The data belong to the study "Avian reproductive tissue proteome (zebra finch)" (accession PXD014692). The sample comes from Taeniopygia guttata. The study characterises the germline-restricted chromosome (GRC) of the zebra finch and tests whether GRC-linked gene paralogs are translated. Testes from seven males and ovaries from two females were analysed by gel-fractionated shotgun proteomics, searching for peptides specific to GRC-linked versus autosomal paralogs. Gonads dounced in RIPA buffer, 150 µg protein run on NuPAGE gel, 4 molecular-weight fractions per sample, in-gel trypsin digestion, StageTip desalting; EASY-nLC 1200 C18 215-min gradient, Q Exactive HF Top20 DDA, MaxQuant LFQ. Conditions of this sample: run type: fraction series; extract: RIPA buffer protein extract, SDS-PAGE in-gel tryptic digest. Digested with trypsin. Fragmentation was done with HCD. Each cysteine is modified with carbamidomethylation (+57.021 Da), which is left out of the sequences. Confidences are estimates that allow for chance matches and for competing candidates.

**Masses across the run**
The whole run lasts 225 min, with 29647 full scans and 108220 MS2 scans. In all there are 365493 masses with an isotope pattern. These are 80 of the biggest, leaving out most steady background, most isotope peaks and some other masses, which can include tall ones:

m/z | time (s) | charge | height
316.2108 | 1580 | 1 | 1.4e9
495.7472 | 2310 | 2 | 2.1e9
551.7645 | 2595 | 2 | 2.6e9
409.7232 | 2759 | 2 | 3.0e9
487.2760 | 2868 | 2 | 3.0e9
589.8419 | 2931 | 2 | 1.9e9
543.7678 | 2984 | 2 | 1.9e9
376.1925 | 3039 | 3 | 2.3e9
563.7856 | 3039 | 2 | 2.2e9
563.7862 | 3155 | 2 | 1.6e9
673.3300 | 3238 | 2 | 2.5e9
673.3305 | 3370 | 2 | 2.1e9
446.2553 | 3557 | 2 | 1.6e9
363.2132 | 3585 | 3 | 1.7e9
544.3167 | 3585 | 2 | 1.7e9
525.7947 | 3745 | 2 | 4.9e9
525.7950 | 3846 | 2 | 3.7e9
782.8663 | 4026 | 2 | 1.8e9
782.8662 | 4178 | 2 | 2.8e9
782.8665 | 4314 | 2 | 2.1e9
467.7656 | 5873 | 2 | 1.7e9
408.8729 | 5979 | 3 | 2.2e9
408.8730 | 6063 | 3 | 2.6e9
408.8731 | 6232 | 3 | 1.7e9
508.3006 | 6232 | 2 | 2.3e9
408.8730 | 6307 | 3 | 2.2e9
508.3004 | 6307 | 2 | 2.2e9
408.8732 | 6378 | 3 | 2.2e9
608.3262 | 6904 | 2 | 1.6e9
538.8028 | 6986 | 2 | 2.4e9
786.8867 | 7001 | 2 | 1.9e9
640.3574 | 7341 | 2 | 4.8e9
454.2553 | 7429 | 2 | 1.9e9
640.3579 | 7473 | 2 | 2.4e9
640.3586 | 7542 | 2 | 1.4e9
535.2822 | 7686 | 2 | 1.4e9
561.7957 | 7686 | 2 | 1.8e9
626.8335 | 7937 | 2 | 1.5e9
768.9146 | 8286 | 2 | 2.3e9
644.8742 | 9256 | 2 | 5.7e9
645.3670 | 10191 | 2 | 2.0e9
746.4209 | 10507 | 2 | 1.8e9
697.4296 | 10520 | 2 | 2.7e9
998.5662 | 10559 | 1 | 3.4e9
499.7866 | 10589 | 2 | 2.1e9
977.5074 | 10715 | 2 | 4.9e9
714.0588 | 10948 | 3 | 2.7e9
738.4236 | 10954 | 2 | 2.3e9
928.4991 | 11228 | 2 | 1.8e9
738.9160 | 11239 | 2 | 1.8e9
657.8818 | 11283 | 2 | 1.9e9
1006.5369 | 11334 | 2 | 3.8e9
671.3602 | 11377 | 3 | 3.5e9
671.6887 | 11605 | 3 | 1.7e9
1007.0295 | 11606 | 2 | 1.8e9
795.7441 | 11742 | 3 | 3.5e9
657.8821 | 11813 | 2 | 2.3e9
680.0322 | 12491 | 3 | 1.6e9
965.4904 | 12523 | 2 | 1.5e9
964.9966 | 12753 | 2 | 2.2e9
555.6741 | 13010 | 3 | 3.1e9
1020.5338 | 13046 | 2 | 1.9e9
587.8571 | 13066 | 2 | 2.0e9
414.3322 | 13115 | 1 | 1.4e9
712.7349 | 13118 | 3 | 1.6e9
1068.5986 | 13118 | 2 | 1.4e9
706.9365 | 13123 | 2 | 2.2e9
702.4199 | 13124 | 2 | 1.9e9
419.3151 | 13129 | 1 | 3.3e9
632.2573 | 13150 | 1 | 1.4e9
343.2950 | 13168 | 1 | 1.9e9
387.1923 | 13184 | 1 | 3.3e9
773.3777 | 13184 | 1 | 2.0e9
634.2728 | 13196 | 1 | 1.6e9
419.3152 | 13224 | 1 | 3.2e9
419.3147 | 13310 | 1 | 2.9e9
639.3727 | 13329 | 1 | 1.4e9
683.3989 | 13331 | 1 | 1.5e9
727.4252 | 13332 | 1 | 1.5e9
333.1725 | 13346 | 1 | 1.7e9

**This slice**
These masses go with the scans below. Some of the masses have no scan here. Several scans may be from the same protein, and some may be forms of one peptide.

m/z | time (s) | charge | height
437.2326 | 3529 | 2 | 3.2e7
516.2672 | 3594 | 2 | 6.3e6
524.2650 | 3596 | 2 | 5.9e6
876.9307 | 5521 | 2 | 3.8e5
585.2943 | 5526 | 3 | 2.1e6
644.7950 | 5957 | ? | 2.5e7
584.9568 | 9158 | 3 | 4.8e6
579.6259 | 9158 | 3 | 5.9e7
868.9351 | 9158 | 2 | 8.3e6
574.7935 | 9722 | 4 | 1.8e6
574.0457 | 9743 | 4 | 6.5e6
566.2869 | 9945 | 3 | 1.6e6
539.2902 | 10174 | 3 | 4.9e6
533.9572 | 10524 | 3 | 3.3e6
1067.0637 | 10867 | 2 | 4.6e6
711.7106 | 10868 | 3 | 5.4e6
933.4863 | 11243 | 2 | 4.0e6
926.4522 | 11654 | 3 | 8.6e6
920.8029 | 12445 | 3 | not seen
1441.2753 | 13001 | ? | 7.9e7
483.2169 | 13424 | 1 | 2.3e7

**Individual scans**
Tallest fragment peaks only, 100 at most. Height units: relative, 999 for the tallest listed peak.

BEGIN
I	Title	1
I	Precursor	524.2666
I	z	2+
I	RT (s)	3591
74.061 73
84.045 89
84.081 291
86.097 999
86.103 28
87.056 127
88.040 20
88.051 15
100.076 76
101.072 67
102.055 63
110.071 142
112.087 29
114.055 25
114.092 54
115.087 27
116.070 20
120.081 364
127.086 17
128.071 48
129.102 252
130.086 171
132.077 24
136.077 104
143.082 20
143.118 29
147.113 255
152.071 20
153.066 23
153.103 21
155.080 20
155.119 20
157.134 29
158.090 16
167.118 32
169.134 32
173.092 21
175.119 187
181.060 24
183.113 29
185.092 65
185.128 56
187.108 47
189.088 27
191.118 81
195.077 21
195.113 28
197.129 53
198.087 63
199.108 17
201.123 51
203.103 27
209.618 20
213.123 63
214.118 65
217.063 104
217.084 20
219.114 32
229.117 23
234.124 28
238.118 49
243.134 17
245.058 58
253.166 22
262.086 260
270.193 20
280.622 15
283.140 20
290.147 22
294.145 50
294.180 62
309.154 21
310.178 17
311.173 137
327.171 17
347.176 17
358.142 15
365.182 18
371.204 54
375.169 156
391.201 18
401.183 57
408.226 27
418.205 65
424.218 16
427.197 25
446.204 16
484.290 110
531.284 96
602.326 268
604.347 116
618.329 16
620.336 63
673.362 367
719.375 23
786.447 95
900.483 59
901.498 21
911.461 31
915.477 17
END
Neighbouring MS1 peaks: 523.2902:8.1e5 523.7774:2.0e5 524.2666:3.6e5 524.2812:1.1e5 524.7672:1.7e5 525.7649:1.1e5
Peptide call: M[+15.9949]NLAAIQDR (confidence 0.99)
Protein: ARF like GTPase 8B (ARL8B, A0A674GW65)
Identified fragments:
  84.05 Imm-Q-NH3
  86.10 Imm-L/I
  87.06 Imm-N
  88.04 Imm-D
  101.07 Imm-Q
  112.09 Imm-R-NH3
  158.09 y(1)-NH3
  175.12 y(1)
  198.09 b(2)-CH4SO
  245.06 b(2)-NH3
  262.09 b(2)
  290.15 y(2)
  311.17 b(3)-CH4SO
  347.18 a(3)
  358.14 b(3)-NH3
  375.17 b(3)
  401.18 y(3)-NH3
  418.21 y(3)
  446.20 b(4)
  531.28 y(4)
  602.33 y(5)
  673.36 y(6)
  786.45 y(7)
  900.48 y(8)

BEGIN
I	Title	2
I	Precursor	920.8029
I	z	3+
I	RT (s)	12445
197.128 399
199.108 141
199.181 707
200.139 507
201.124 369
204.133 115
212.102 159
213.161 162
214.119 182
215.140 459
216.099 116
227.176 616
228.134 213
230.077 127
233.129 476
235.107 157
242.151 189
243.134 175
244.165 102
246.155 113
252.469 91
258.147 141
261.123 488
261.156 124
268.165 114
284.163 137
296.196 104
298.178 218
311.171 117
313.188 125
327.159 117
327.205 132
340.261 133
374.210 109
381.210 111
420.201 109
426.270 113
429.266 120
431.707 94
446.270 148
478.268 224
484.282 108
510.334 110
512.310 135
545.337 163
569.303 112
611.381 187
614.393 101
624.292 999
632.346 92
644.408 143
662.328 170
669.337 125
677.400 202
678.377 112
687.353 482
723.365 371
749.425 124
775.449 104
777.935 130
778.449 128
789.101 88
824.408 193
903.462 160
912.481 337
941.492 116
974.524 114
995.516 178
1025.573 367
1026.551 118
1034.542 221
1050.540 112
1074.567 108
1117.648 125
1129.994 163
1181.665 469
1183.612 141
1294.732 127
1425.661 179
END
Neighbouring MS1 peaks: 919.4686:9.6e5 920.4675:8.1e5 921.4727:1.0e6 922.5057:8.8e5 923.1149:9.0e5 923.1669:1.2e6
Peptide call: TTLLTVLASGQFTEDM[+15.9949]IPTVGFNMR with an M+2 precursor (confidence 0.90)
Protein: a variant or close relative of ARF like GTPase 8B (ARL8B, A0A674GW65)
Identified fragments:
  298.18 b(3)-H2O
  420.20 y(3)
  429.27 b(4)
  512.31 b(5)-H2O
  611.38 b(6)-H2O
  624.29 y(5)
  723.37 y(6)
  824.41 y(7)
  1034.54 y(9)
  1425.66 y(12)

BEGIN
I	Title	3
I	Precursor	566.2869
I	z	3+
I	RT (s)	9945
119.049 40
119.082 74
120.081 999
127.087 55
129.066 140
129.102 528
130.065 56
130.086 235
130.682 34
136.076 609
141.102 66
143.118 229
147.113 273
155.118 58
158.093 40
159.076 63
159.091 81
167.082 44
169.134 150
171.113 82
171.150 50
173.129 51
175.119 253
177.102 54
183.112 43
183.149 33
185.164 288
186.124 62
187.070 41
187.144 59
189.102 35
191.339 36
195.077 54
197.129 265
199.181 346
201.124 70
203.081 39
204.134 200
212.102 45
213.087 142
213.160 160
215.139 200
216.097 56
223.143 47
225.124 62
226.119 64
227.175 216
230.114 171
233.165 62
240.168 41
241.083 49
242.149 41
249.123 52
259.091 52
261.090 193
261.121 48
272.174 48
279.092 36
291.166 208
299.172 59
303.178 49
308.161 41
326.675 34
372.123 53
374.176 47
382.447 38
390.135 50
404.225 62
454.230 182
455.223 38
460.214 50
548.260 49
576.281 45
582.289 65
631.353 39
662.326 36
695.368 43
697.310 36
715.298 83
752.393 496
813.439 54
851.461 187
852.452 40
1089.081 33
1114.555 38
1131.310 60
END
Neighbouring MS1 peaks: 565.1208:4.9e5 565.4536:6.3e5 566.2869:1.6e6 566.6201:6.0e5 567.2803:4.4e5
Peptide call: EEMELTLVGLQYSGK (confidence 0.99)
Protein: ARF like GTPase 8B (ARL8B, A0A674GW65)
Identified fragments:
  129.10 y(1)-H2O
  130.09 y(1)-NH3
  136.08 Imm-Y
  147.11 y(1)
  186.12 y(2)-H2O
  204.13 y(2)
  241.08 b(2)-H2O
  259.09 b(2)
  291.17 y(3)
  299.17 int(GLQ)
  372.12 b(3)-H2O
  374.18 int(MEL)
  390.14 b(3)
  454.23 y(4)
  582.29 y(5)
  695.37 y(6)
  715.30 b(6)-H2O
  752.39 y(7)
  851.46 y(8)

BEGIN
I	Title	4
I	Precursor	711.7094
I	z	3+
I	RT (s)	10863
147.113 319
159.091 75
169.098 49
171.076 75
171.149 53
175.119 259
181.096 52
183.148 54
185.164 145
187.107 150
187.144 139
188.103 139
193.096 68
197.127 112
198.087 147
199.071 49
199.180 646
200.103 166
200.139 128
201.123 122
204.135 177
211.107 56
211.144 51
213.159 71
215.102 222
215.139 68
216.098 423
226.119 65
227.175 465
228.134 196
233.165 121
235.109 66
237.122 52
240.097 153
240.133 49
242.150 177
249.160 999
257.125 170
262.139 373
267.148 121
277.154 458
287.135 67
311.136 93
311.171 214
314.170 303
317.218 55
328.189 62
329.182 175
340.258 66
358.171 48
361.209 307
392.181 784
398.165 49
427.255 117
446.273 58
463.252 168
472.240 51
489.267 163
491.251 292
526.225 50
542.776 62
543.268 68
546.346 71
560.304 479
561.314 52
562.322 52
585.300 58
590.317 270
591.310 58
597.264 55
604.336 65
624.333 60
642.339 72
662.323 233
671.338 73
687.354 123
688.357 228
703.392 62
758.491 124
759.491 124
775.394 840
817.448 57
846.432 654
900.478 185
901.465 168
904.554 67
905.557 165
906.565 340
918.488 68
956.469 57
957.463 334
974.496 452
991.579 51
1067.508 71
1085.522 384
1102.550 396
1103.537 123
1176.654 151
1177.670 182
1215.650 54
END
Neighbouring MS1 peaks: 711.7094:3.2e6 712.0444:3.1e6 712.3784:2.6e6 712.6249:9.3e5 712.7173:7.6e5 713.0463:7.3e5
Peptide call: YLDVVLNTLQQASQAQVDK (confidence 0.99)
Protein: Karyopherin subunit beta 1 (KPNB1, H0YYY8)
Identified fragments:
  147.11 y(1)
  185.16 int(VL-CO)
  187.11 int(DV-CO)
  187.14 int(TL-CO)
  188.10 int(NT-CO)
  197.13 int(TL-H2O)
  198.09 int(NT-H2O)
  200.10 int(QA)
  200.14 int(LN-CO)
  213.16 int(VL)
  215.10 int(DV)
  215.14 int(TL)
  216.10 int(NT)
  228.13 int(LN)
  242.15 int(LQ)
  249.16 a(2)
  257.13 int(QQ)
  262.14 y(2)
  277.15 b(2)
  287.14 int(QAS)
  311.17 int(LNT-H2O)
  314.17 int(DVV)
  328.19 int(LDV)
  329.18 int(LNT)
  358.17 int(ASQA)
  361.21 y(3)
  392.18 b(3)
  427.26 int(LDVV)
  463.25 a(4)
  472.24 y(4)-NH3
  489.27 y(4)
  491.25 b(4)
  542.78 y(10)-H2O++
  560.30 y(5)
  562.32 a(5)
  590.32 b(5)
  671.34 y(6)-NH3
  688.36 y(6)
  775.39 y(7)
  817.45 b(7)
  846.43 y(8)
  900.48 b(8)-H2O
  901.47 b(8)-NH3
  918.49 b(8)
  956.47 y(9)-H2O
  957.46 y(9)-NH3
  974.50 y(9)
  1085.52 y(10)-NH3
  1102.55 y(10)

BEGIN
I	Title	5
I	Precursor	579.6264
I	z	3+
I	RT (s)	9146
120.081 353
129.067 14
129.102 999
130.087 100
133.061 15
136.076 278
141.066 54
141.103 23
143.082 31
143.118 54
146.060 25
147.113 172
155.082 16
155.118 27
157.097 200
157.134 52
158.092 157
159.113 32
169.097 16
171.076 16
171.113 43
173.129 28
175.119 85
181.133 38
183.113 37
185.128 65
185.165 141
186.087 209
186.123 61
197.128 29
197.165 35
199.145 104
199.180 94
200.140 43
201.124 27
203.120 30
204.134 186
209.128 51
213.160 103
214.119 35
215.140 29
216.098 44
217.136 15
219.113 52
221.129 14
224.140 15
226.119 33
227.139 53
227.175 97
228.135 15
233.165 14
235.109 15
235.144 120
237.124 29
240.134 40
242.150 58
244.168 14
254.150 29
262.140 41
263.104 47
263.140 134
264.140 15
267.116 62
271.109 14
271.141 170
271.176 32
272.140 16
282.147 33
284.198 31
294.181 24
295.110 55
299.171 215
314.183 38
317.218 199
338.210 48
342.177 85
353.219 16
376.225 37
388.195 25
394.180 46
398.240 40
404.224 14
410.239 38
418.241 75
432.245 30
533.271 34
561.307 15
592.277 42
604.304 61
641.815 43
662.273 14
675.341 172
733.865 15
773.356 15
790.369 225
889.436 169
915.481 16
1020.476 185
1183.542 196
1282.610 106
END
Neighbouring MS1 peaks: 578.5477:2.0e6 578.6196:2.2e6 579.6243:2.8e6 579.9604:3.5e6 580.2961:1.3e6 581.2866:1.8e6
Peptide call: GVNAIVYMVDAADRDK (confidence 0.99)
Protein: ARF like GTPase 8B (ARL8B, A0A674GW65)
Identified fragments:
  129.10 a(2)
  130.09 y(1)-NH3
  136.08 Imm-Y
  143.08 int(AA)
  147.11 y(1)
  157.10 b(2)
  157.13 int(AI-CO)
  158.09 int(NA-CO)
  185.13 int(AI)
  185.17 int(IV-CO)
  186.09 int(NA)
  186.12 int(VN-CO)
  213.16 int(IV)
  214.12 int(VN)
  235.14 int(VY-CO)
  262.14 y(2)
  263.14 int(VY)
  267.12 int(YM-CO)
  271.14 b(3)
  284.20 int(AIV)
  295.11 int(YM)
  299.17 int(NAI)
  314.18 a(4)
  342.18 b(4)
  376.23 int(IVY)
  394.18 int(VYM)
  398.24 int(VNAI)
  418.24 y(3)
  533.27 y(4)
  592.28 y(10)++
  604.30 y(5)
  641.82 y(11)++
  675.34 y(6)
  733.87 y(13)++
  790.37 y(7)
  889.44 y(8)
  1020.48 y(9)
  1183.54 y(10)
  1282.61 y(11)

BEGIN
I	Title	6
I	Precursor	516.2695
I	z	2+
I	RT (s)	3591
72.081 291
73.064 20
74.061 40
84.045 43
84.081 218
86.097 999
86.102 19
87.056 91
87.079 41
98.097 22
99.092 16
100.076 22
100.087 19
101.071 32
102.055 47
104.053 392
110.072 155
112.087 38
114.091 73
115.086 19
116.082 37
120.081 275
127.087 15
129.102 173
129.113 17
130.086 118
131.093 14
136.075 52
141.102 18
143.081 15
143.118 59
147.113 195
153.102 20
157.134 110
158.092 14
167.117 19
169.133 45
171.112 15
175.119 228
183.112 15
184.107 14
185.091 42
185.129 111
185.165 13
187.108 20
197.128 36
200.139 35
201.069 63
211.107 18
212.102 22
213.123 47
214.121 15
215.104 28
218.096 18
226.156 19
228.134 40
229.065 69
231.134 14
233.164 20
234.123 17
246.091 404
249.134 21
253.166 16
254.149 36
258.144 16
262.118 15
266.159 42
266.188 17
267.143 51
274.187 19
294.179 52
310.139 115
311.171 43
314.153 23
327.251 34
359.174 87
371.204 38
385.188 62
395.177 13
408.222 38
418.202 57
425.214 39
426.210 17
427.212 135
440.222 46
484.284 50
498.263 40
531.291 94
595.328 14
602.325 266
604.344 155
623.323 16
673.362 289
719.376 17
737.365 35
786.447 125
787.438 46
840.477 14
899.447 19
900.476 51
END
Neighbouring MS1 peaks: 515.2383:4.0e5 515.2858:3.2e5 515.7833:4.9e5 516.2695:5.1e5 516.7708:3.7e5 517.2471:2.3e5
Against scan 1, this peptide measures about 15.99 Da lighter. The peaks in common include scan 1's y(1), y(3), y(4), y(5), y(6) and y(7). Shifted by that mass: scan 1's b(2) to 246.09, b(3) to 359.17.
Peptide call: MNLAAIQDR (confidence 0.99)
Protein: ARF like GTPase 8B (ARL8B, A0A674GW65)
Identified fragments:
  84.05 Imm-Q-NH3
  86.10 Imm-L/I
  87.06 Imm-N
  101.07 Imm-Q
  104.05 Imm-M
  112.09 Imm-R-NH3
  115.09 int(AA-CO)
  129.11 Imm-R
  143.08 int(AA)
  157.13 int(LA-CO)
  158.09 y(1)-NH3
  175.12 y(1)
  185.13 int(LA)
  200.14 int(NL-CO)
  218.10 a(2)
  228.13 int(NL)
  229.07 b(2)-NH3
  246.09 b(2)
  359.17 b(3)
  418.20 y(3)
  531.29 y(4)
  602.33 y(5)
  673.36 y(6)
  786.45 y(7)

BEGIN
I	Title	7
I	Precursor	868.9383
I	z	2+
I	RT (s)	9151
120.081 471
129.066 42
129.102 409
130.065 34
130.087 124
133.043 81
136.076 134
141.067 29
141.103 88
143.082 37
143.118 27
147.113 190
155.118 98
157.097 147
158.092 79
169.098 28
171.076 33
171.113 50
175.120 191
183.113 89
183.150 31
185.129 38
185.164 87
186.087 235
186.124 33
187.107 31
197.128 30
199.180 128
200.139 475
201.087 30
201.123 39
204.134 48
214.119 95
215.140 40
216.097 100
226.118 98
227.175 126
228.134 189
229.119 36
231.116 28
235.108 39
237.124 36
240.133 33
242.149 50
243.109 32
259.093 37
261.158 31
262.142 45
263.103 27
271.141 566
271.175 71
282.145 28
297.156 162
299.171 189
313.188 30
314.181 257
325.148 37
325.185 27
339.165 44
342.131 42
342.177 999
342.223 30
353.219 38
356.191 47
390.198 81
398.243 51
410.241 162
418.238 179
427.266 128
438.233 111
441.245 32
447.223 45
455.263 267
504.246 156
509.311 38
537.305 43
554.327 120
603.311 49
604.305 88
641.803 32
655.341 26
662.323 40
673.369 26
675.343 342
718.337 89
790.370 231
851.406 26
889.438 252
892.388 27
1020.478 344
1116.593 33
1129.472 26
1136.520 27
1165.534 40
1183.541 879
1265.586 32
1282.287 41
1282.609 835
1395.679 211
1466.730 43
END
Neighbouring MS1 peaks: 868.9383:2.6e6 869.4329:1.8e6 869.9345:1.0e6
The same neutral mass as scan 5, in a different charge state and at about the same time. The peaks in common include scan 5's y(5), y(6), y(7), y(8), y(9), y(10), y(11) and y(11)++.
Peptide call: GVNAIVYMVDAADRDK (confidence 0.99)
Protein: ARF like GTPase 8B (ARL8B, A0A674GW65)
Identified fragments:
  129.10 a(2)
  130.09 y(1)-NH3
  136.08 Imm-Y
  143.08 int(AA)
  147.11 y(1)
  157.10 b(2)
  158.09 int(NA-CO)
  185.13 int(AI)
  186.09 int(NA)
  186.12 int(VN-CO)
  214.12 int(VN)
  231.12 int(MV)
  262.14 y(2)
  271.14 b(3)
  299.17 int(NAI)
  314.18 a(4)
  325.15 b(4)-NH3
  342.18 b(4)
  398.24 int(VNAI)
  418.24 y(3)
  427.27 a(5)
  438.23 b(5)-NH3
  455.26 b(5)
  537.31 b(6)-NH3
  554.33 b(6)
  604.31 y(5)
  641.80 y(11)++
  675.34 y(6)
  790.37 y(7)
  889.44 y(8)
  1020.48 y(9)
  1165.53 y(10)-H2O
  1183.54 y(10)
  1265.59 y(11)-NH3
  1282.61 y(11)
  1395.68 y(12)
  1466.73 y(13)

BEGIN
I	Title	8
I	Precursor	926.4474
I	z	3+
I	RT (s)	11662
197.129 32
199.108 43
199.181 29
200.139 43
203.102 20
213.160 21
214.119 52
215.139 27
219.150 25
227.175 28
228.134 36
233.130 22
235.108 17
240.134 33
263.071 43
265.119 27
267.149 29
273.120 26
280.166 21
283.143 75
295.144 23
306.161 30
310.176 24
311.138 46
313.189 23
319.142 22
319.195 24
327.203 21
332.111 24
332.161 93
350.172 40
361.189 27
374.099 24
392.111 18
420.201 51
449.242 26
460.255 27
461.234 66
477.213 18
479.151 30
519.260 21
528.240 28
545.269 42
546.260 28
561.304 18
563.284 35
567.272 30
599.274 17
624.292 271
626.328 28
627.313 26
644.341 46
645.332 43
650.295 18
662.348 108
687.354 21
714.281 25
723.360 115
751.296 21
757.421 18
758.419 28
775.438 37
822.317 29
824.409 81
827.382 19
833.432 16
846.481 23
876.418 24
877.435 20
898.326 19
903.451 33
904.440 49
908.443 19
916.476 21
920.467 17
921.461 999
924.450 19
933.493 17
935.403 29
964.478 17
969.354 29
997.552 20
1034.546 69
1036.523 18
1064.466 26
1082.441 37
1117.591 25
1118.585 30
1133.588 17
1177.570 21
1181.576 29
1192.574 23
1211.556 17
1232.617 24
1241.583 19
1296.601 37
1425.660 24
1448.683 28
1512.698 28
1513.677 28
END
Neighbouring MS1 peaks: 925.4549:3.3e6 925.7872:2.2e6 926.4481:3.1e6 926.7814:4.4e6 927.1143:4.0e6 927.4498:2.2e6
Peptide call: TTFVNVIASGQFSEDM[+15.9949]IPTVGFNMR (confidence 0.99)
Protein: ARF like GTPase 8B (ARL8B, A0A674GW65)
Identified fragments:
  199.11 int(PT)
  203.10 b(2)
  213.16 int(VI)
  214.12 int(VN)
  235.11 int(FS)
  263.07 int(DM[+15.9949])
  273.12 int(SGQ)
  306.16 y(2)
  313.19 int(VNV)
  319.14 int(GFN)
  327.20 int(NVI)
  332.11 int(SED)
  332.16 b(3)-H2O
  350.17 b(3)
  361.19 int(FVN)
  392.11 int(EDM[+15.9949])
  420.20 y(3)
  449.24 b(4)
  460.26 int(FVNV)
  461.23 y(8)++
  545.27 b(5)-H2O
  546.26 b(5)-NH3
  563.28 b(5)
  567.27 y(4)
  624.29 y(5)
  644.34 b(6)-H2O
  645.33 b(6)-NH3
  662.35 b(6)
  723.36 y(6)
  757.42 b(7)-H2O
  758.42 b(7)-NH3
  775.44 b(7)
  824.41 y(7)
  846.48 b(8)
  903.45 y(8)-H2O
  904.44 y(8)-NH3
  916.48 b(9)-NH3
  921.46 y(8)
  933.49 b(9)
  1034.55 y(9)
  1118.59 b(11)
  1181.58 y(10)
  1232.62 y(11)-CH4SO
  1296.60 y(11)
  1425.66 y(12)
  1448.68 y(13)-CH4SO
  1512.70 y(13)

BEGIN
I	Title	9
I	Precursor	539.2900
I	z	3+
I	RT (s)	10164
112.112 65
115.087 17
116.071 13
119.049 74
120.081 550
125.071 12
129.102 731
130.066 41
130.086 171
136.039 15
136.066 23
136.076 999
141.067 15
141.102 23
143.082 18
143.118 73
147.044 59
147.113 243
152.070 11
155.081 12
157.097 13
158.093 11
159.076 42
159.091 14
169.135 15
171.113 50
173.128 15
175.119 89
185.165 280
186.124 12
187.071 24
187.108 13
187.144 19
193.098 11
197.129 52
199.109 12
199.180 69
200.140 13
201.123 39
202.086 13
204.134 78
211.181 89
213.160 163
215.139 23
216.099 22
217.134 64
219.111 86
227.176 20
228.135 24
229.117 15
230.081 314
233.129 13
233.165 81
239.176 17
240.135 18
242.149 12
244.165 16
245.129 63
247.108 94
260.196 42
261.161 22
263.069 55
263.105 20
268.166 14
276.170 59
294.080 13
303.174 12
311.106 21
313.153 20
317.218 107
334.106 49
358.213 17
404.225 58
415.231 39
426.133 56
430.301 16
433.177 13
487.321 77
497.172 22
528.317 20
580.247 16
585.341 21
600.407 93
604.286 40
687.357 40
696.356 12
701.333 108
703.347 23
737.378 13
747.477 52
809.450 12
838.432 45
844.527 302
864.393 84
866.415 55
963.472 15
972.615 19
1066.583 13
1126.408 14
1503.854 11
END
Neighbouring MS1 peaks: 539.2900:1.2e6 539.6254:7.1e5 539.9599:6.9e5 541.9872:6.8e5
Peptide call: YM[+15.9949]DAFKPFLGIGLK (confidence 0.99)
Protein: Karyopherin subunit beta 1 (KPNB1, H0YYY8)
Identified fragments:
  120.08 Imm-F
  129.10 y(1)-H2O
  130.09 y(1)-NH3
  136.08 Imm-Y
  143.12 int(LG-CO)
  147.11 y(1)
  159.08 int(DA-CO)
  171.11 int(LG)
  187.07 int(DA)
  217.13 int(PF-CO)
  219.11 int(AF)
  228.14 int(GIG)
  233.17 int(FL-CO)
  244.17 y(5)++
  245.13 int(PF)
  247.11 b(2)-CH4SO
  260.20 y(2)
  261.16 int(FL)
  263.07 int(M[+15.9949]D)
  276.17 int(FK)
  311.11 b(2)
  317.22 y(3)
  334.11 int(M[+15.9949]DA)
  358.21 int(PFL)
  415.23 int(PFLG)
  426.13 b(3)
  430.30 y(4)
  487.32 y(5)
  497.17 b(4)
  528.32 int(PFLGI)
  585.34 int(PFLGIG)
  600.41 y(6)
  747.48 y(7)
  844.53 y(8)
  972.62 y(9)

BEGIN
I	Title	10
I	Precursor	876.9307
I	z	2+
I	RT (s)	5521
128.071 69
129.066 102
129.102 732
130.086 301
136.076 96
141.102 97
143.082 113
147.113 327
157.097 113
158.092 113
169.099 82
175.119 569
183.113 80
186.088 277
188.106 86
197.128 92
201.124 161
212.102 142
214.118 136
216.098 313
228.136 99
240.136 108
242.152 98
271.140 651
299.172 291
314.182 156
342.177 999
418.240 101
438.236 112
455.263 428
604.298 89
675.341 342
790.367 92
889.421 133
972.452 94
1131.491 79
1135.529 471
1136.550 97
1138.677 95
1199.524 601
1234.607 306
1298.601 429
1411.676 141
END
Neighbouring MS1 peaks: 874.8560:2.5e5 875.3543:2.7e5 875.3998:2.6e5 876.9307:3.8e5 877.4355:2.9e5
Against scan 7, this peptide measures about 15.98 Da heavier. Shared peaks include scan 7's b(3), b(4), b(5), y(1), y(3), y(5), y(6) and y(7). Moved by the same mass: that scan's y(10) to 1199.52, y(11) to 1298.60, y(12) to 1411.68.
Peptide call: GVNAIVYM[+15.9949]VDAADRDK (confidence 0.99)
Protein: ARF like GTPase 8B (ARL8B, A0A674GW65)
Identified fragments:
  129.10 a(2)
  130.09 y(1)-NH3
  136.08 Imm-Y
  143.08 int(AA)
  147.11 y(1)
  157.10 b(2)
  158.09 int(NA-CO)
  186.09 int(NA)
  214.12 int(VN)
  271.14 b(3)
  299.17 int(NAI)
  314.18 a(4)
  342.18 b(4)
  418.24 y(3)
  438.24 b(5)-NH3
  455.26 b(5)
  604.30 y(5)
  675.34 y(6)
  790.37 y(7)
  1135.53 y(10)-CH4SO
  1199.52 y(10)
  1234.61 y(11)-CH4SO
  1298.60 y(11)
  1411.68 y(12)

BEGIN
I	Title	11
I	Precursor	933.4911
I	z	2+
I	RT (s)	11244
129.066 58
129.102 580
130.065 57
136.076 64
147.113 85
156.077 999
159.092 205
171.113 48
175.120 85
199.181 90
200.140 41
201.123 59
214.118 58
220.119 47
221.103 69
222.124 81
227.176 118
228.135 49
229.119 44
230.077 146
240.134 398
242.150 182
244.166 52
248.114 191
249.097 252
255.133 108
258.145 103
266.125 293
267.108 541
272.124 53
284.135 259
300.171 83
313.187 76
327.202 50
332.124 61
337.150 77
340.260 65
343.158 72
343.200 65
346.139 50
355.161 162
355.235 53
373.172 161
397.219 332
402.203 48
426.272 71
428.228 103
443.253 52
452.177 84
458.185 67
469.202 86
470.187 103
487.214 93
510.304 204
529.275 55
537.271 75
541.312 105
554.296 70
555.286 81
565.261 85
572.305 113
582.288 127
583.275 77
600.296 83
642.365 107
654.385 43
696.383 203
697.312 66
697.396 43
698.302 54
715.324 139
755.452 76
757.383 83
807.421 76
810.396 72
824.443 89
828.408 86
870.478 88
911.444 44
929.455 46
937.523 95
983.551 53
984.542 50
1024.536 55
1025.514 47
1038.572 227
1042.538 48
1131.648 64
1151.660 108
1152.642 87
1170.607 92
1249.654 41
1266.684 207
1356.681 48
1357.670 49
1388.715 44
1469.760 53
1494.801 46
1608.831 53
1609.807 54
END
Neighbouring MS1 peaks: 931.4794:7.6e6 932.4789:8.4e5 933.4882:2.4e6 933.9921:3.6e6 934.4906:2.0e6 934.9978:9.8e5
Peptide call: EKDNIDITLQWLIQH (confidence 0.99)
Protein: ARF like GTPase 8B (ARL8B, A0A674GW65)
Identified fragments:
  156.08 y(1)
  159.09 Imm-W
  199.18 int(LI-CO)
  200.14 int(NI-CO)
  201.12 int(ID-CO)
  227.18 int(LI)
  228.14 int(NI)
  229.12 int(ID)
  230.08 int(DN)
  240.13 b(2)-H2O
  242.15 int(LQ)
  258.15 b(2)
  266.13 y(2)-H2O
  267.11 y(2)-NH3
  284.14 y(2)
  300.17 int(WL)
  343.16 int(DNI)
  343.20 int(TLQ)
  355.16 b(3)-H2O
  355.24 int(LIQ)
  373.17 b(3)
  397.22 y(3)
  428.23 int(LQW)
  443.25 int(IDIT)
  458.19 int(DNID)
  469.20 b(4)-H2O
  470.19 b(4)-NH3
  487.21 b(4)
  510.30 y(4)
  529.28 int(TLQW)
  541.31 int(LQWL)
  572.31 a(5)
  582.29 b(5)-H2O
  583.28 b(5)-NH3
  600.30 b(5)
  696.38 y(5)
  697.31 b(6)-H2O
  698.30 b(6)-NH3
  715.32 b(6)
  807.42 y(6)-NH3
  810.40 b(7)-H2O
  824.44 y(6)
  828.41 b(7)
  911.44 b(8)-H2O
  929.46 b(8)
  937.52 y(7)
  1024.54 b(9)-H2O
  1025.51 b(9)-NH3
  1038.57 y(8)
  1042.54 b(9)
  1151.66 y(9)
  1170.61 b(10)
  1249.65 y(10)-NH3
  1266.68 y(10)
  1356.68 b(11)
  1469.76 b(12)
  1608.83 y(13)

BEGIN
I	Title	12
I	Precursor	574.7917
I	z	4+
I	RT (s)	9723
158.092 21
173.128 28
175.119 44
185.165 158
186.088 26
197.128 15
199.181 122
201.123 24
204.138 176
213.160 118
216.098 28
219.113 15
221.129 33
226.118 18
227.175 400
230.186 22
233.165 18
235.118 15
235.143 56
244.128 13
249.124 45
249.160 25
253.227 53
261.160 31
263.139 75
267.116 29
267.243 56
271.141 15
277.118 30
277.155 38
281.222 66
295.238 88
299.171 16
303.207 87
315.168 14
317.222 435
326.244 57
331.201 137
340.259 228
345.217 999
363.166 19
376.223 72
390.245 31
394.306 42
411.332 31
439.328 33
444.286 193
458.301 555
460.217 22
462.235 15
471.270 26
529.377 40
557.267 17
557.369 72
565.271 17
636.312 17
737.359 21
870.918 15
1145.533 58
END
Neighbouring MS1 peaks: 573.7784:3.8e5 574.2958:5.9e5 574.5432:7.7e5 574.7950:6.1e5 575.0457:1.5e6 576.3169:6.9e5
Peptide call: not identified

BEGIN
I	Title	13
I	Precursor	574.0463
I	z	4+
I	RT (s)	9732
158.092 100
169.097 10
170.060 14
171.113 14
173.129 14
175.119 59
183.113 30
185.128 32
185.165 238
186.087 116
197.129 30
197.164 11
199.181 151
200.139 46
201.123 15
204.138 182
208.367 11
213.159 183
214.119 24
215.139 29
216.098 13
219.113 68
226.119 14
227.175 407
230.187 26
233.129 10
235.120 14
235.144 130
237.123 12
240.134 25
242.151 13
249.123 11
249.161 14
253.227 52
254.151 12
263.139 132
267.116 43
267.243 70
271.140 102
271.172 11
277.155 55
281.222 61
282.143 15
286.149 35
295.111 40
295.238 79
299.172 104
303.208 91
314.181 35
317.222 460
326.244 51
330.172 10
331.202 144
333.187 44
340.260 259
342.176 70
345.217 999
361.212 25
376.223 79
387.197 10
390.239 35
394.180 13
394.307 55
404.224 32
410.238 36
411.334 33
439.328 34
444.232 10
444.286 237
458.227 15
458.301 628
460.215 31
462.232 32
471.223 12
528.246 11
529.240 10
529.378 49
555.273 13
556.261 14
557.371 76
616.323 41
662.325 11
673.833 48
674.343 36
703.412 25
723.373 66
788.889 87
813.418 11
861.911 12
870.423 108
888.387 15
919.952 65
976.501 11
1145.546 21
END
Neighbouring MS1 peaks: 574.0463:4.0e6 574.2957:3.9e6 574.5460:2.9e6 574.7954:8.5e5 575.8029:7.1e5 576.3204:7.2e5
Relative to scan 7, this peptide measures about 556.29 Da heavier. Recurring here: that scan's b(3) and b(4). Moved by the same mass, divided by the ion's charge: scan 7's y(1) to 703.41 (y(6) here), y(11)++ to 919.95 (y(16)++ here).
Peptide call: GVNAIVYMVDAADRDKIEASR (confidence 0.90)
Protein: ARF like GTPase 8B (ARL8B, A0A674GW65)
Identified fragments:
  158.09 y(1)-NH3
  175.12 y(1)
  235.14 y(6)+++
  271.14 b(3)
  314.18 a(4)
  333.19 y(3)
  342.18 b(4)
  462.23 y(4)
  616.32 y(11)++
  673.83 y(12)++
  703.41 y(6)
  723.37 y(13)++
  788.89 y(14)++
  861.91 y(15)-NH3++
  870.42 y(15)++
  919.95 y(16)++
  976.50 y(17)++

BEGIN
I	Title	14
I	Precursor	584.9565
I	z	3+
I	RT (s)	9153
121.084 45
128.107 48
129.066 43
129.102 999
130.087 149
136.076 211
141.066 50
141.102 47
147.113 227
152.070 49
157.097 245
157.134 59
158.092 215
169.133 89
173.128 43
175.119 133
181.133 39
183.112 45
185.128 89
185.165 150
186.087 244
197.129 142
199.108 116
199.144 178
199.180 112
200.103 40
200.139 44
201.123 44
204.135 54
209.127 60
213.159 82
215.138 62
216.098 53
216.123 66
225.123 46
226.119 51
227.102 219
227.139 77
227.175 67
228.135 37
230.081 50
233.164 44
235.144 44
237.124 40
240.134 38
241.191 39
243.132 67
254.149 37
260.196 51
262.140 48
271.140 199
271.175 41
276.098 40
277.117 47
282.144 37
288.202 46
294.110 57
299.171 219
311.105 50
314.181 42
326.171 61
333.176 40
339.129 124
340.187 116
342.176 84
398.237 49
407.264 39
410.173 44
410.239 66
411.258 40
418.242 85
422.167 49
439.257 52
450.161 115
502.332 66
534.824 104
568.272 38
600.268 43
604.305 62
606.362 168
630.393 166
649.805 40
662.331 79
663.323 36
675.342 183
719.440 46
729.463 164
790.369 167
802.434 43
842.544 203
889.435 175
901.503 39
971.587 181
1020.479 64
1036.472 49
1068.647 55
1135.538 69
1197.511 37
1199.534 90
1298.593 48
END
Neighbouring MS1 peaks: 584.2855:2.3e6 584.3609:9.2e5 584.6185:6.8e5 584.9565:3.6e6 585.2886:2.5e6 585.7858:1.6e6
Same neutral mass as scan 10, at another charge, but 61 min later. Shared peaks include that scan's b(4), y(1), y(3), y(5), y(6), y(7), y(10) and y(11).
Peptide call: GVNAIVYM[+15.9949]VDAADRDK (confidence 0.99)
Protein: ARF like GTPase 8B (ARL8B, A0A674GW65)
Identified fragments:
  129.10 a(2)
  130.09 y(1)-NH3
  136.08 Imm-Y
  147.11 y(1)
  157.10 b(2)
  262.14 y(2)
  271.14 b(3)
  299.17 int(NAI)
  314.18 a(4)
  342.18 b(4)
  398.24 int(VNAI)
  410.17 int(VYM[+15.9949])
  418.24 y(3)
  568.27 y(10)-CH4SO++
  600.27 y(10)++
  604.31 y(5)
  649.81 y(11)++
  675.34 y(6)
  790.37 y(7)
  889.44 y(8)
  1036.47 y(9)
  1135.54 y(10)-CH4SO
  1199.53 y(10)
  1298.59 y(11)
Probably co-isolated: VPELVQTILR (2+), giving y(1) 175.12, b(2) 197.13, y(2) 288.20, b(3) 326.17, b(4) 439.26, y(4) 502.33, y(5) 630.39, y(6) 729.46, y(7) 842.54, y(8) 971.59, y(9) 1068.65

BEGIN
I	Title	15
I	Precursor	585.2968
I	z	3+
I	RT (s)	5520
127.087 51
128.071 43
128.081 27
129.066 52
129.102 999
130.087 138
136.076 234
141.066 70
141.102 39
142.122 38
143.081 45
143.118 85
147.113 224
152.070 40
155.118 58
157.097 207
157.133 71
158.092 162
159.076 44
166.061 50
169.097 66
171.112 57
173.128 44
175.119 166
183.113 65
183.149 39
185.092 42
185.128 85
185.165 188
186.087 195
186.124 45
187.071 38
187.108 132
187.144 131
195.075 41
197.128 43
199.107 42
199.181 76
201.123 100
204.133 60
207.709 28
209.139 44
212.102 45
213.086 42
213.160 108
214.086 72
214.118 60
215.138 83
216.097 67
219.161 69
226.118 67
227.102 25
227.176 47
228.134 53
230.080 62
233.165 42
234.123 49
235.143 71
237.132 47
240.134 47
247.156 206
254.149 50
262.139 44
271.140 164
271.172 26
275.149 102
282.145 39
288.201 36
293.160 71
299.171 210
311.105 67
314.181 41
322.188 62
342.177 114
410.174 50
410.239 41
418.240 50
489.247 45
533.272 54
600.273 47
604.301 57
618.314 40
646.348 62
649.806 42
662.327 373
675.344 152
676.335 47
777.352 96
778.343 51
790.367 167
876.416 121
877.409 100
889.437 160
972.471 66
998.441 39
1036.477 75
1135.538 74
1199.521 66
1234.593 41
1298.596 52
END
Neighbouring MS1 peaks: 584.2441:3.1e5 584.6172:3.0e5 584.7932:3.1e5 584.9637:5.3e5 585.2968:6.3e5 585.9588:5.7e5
Peptide call: GVNAIVYM[+15.9949]VDAADRDK with an M+1 precursor (confidence 0.90)
Protein: ARF like GTPase 8B (ARL8B, A0A674GW65)
Identified fragments:
  129.10 a(2)
  130.09 y(1)-NH3
  136.08 Imm-Y
  147.11 y(1)
  157.10 b(2)
  262.14 y(2)
  271.14 b(3)
  299.17 int(NAI)
  314.18 a(4)
  342.18 b(4)
  410.17 int(VYM[+15.9949])
  418.24 y(3)
  533.27 y(4)
  600.27 y(10)++
  604.30 y(5)
  649.81 y(11)++
  675.34 y(6)
  790.37 y(7)
  889.44 y(8)
  972.47 y(9)-CH4SO
  1036.48 y(9)
  1135.54 y(10)-CH4SO
  1199.52 y(10)
  1298.60 y(11)

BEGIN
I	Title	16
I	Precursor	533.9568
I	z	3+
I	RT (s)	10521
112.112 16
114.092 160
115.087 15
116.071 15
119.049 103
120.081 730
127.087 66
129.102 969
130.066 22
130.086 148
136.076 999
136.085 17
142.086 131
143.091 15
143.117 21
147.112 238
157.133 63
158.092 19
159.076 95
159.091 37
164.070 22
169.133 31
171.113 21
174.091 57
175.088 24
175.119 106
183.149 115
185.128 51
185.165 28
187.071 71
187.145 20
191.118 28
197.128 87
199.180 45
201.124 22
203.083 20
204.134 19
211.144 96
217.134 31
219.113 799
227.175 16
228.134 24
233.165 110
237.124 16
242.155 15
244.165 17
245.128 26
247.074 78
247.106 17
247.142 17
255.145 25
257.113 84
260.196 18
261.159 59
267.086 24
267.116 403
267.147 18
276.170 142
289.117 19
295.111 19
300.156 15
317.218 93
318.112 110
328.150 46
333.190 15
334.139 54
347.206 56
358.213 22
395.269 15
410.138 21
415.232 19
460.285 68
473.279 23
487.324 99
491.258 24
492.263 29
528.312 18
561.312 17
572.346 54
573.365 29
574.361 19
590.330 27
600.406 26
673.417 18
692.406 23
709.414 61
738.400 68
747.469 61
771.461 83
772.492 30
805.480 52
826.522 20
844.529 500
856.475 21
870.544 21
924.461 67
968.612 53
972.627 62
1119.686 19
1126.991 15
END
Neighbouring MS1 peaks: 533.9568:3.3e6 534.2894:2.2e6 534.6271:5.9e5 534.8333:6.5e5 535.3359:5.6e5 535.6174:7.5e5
Against scan 9, the neutral mass is about 16.00 Da lighter. Shared peaks include scan 9's y(2), y(3), y(5), y(5)++, y(6), y(7), y(8) and y(9). Moved by the same mass: that scan's b(2) to 295.11, b(3) to 410.14.
Peptide call: YMDAFKPFLGIGLK (confidence 0.99)
Protein: Karyopherin subunit beta 1 (KPNB1, H0YYY8)
Identified fragments:
  120.08 Imm-F
  129.10 y(1)-H2O
  130.09 y(1)-NH3
  136.08 Imm-Y
  147.11 y(1)
  228.13 int(GIG)
  244.17 y(5)++
  260.20 y(2)
  267.12 a(2)
  295.11 b(2)
  317.22 y(3)
  318.11 int(MDA)
  334.14 int(DAF)
  347.21 int(AFK)
  358.21 int(PFL)
  410.14 b(3)
  415.23 int(PFLG)
  487.32 y(5)
  600.41 y(6)
  747.47 y(7)
  844.53 y(8)
  972.63 y(9)
  1119.69 y(10)

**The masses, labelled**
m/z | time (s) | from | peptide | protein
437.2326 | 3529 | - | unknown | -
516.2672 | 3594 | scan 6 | MNLAAIQDR | ARL8B
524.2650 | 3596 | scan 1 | M[+15.9949]NLAAIQDR | ARL8B
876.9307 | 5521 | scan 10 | GVNAIVYM[+15.9949]VDAADRDK | ARL8B
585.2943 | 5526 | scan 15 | GVNAIVYM[+15.9949]VDAADRDK with an M+1 precursor | ARL8B
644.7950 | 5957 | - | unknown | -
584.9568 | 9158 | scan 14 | GVNAIVYM[+15.9949]VDAADRDK | ARL8B
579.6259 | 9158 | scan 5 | GVNAIVYMVDAADRDK | ARL8B
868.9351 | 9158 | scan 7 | GVNAIVYMVDAADRDK | ARL8B
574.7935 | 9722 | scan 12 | unknown | -
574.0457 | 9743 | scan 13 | GVNAIVYMVDAADRDKIEASR | ARL8B
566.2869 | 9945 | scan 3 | EEMELTLVGLQYSGK | ARL8B
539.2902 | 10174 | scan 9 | YM[+15.9949]DAFKPFLGIGLK | KPNB1
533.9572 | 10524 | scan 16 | YMDAFKPFLGIGLK | KPNB1
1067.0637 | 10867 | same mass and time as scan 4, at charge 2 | YLDVVLNTLQQASQAQVDK | KPNB1
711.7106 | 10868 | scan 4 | YLDVVLNTLQQASQAQVDK | KPNB1
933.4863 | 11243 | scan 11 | EKDNIDITLQWLIQH | ARL8B
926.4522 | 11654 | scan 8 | TTFVNVIASGQFSEDM[+15.9949]IPTVGFNMR | ARL8B
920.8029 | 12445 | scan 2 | TTLLTVLASGQFTEDM[+15.9949]IPTVGFNMR with an M+2 precursor | a variant or close relative of ARL8B
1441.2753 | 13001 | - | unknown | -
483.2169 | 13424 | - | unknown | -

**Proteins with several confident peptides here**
- Scans 1, 2, 3, 5, 6, 7, 8, 10, 11, 13, 14 and 15: 7 peptides of ARF like GTPase 8B (ARL8B, A0A674GW65) or of its close relatives.
- Scans 4, 9 and 16: 2 peptides of Karyopherin subunit beta 1 (KPNB1, H0YYY8). These scans cover residues 646-659 and 731-749 of its 876 residues.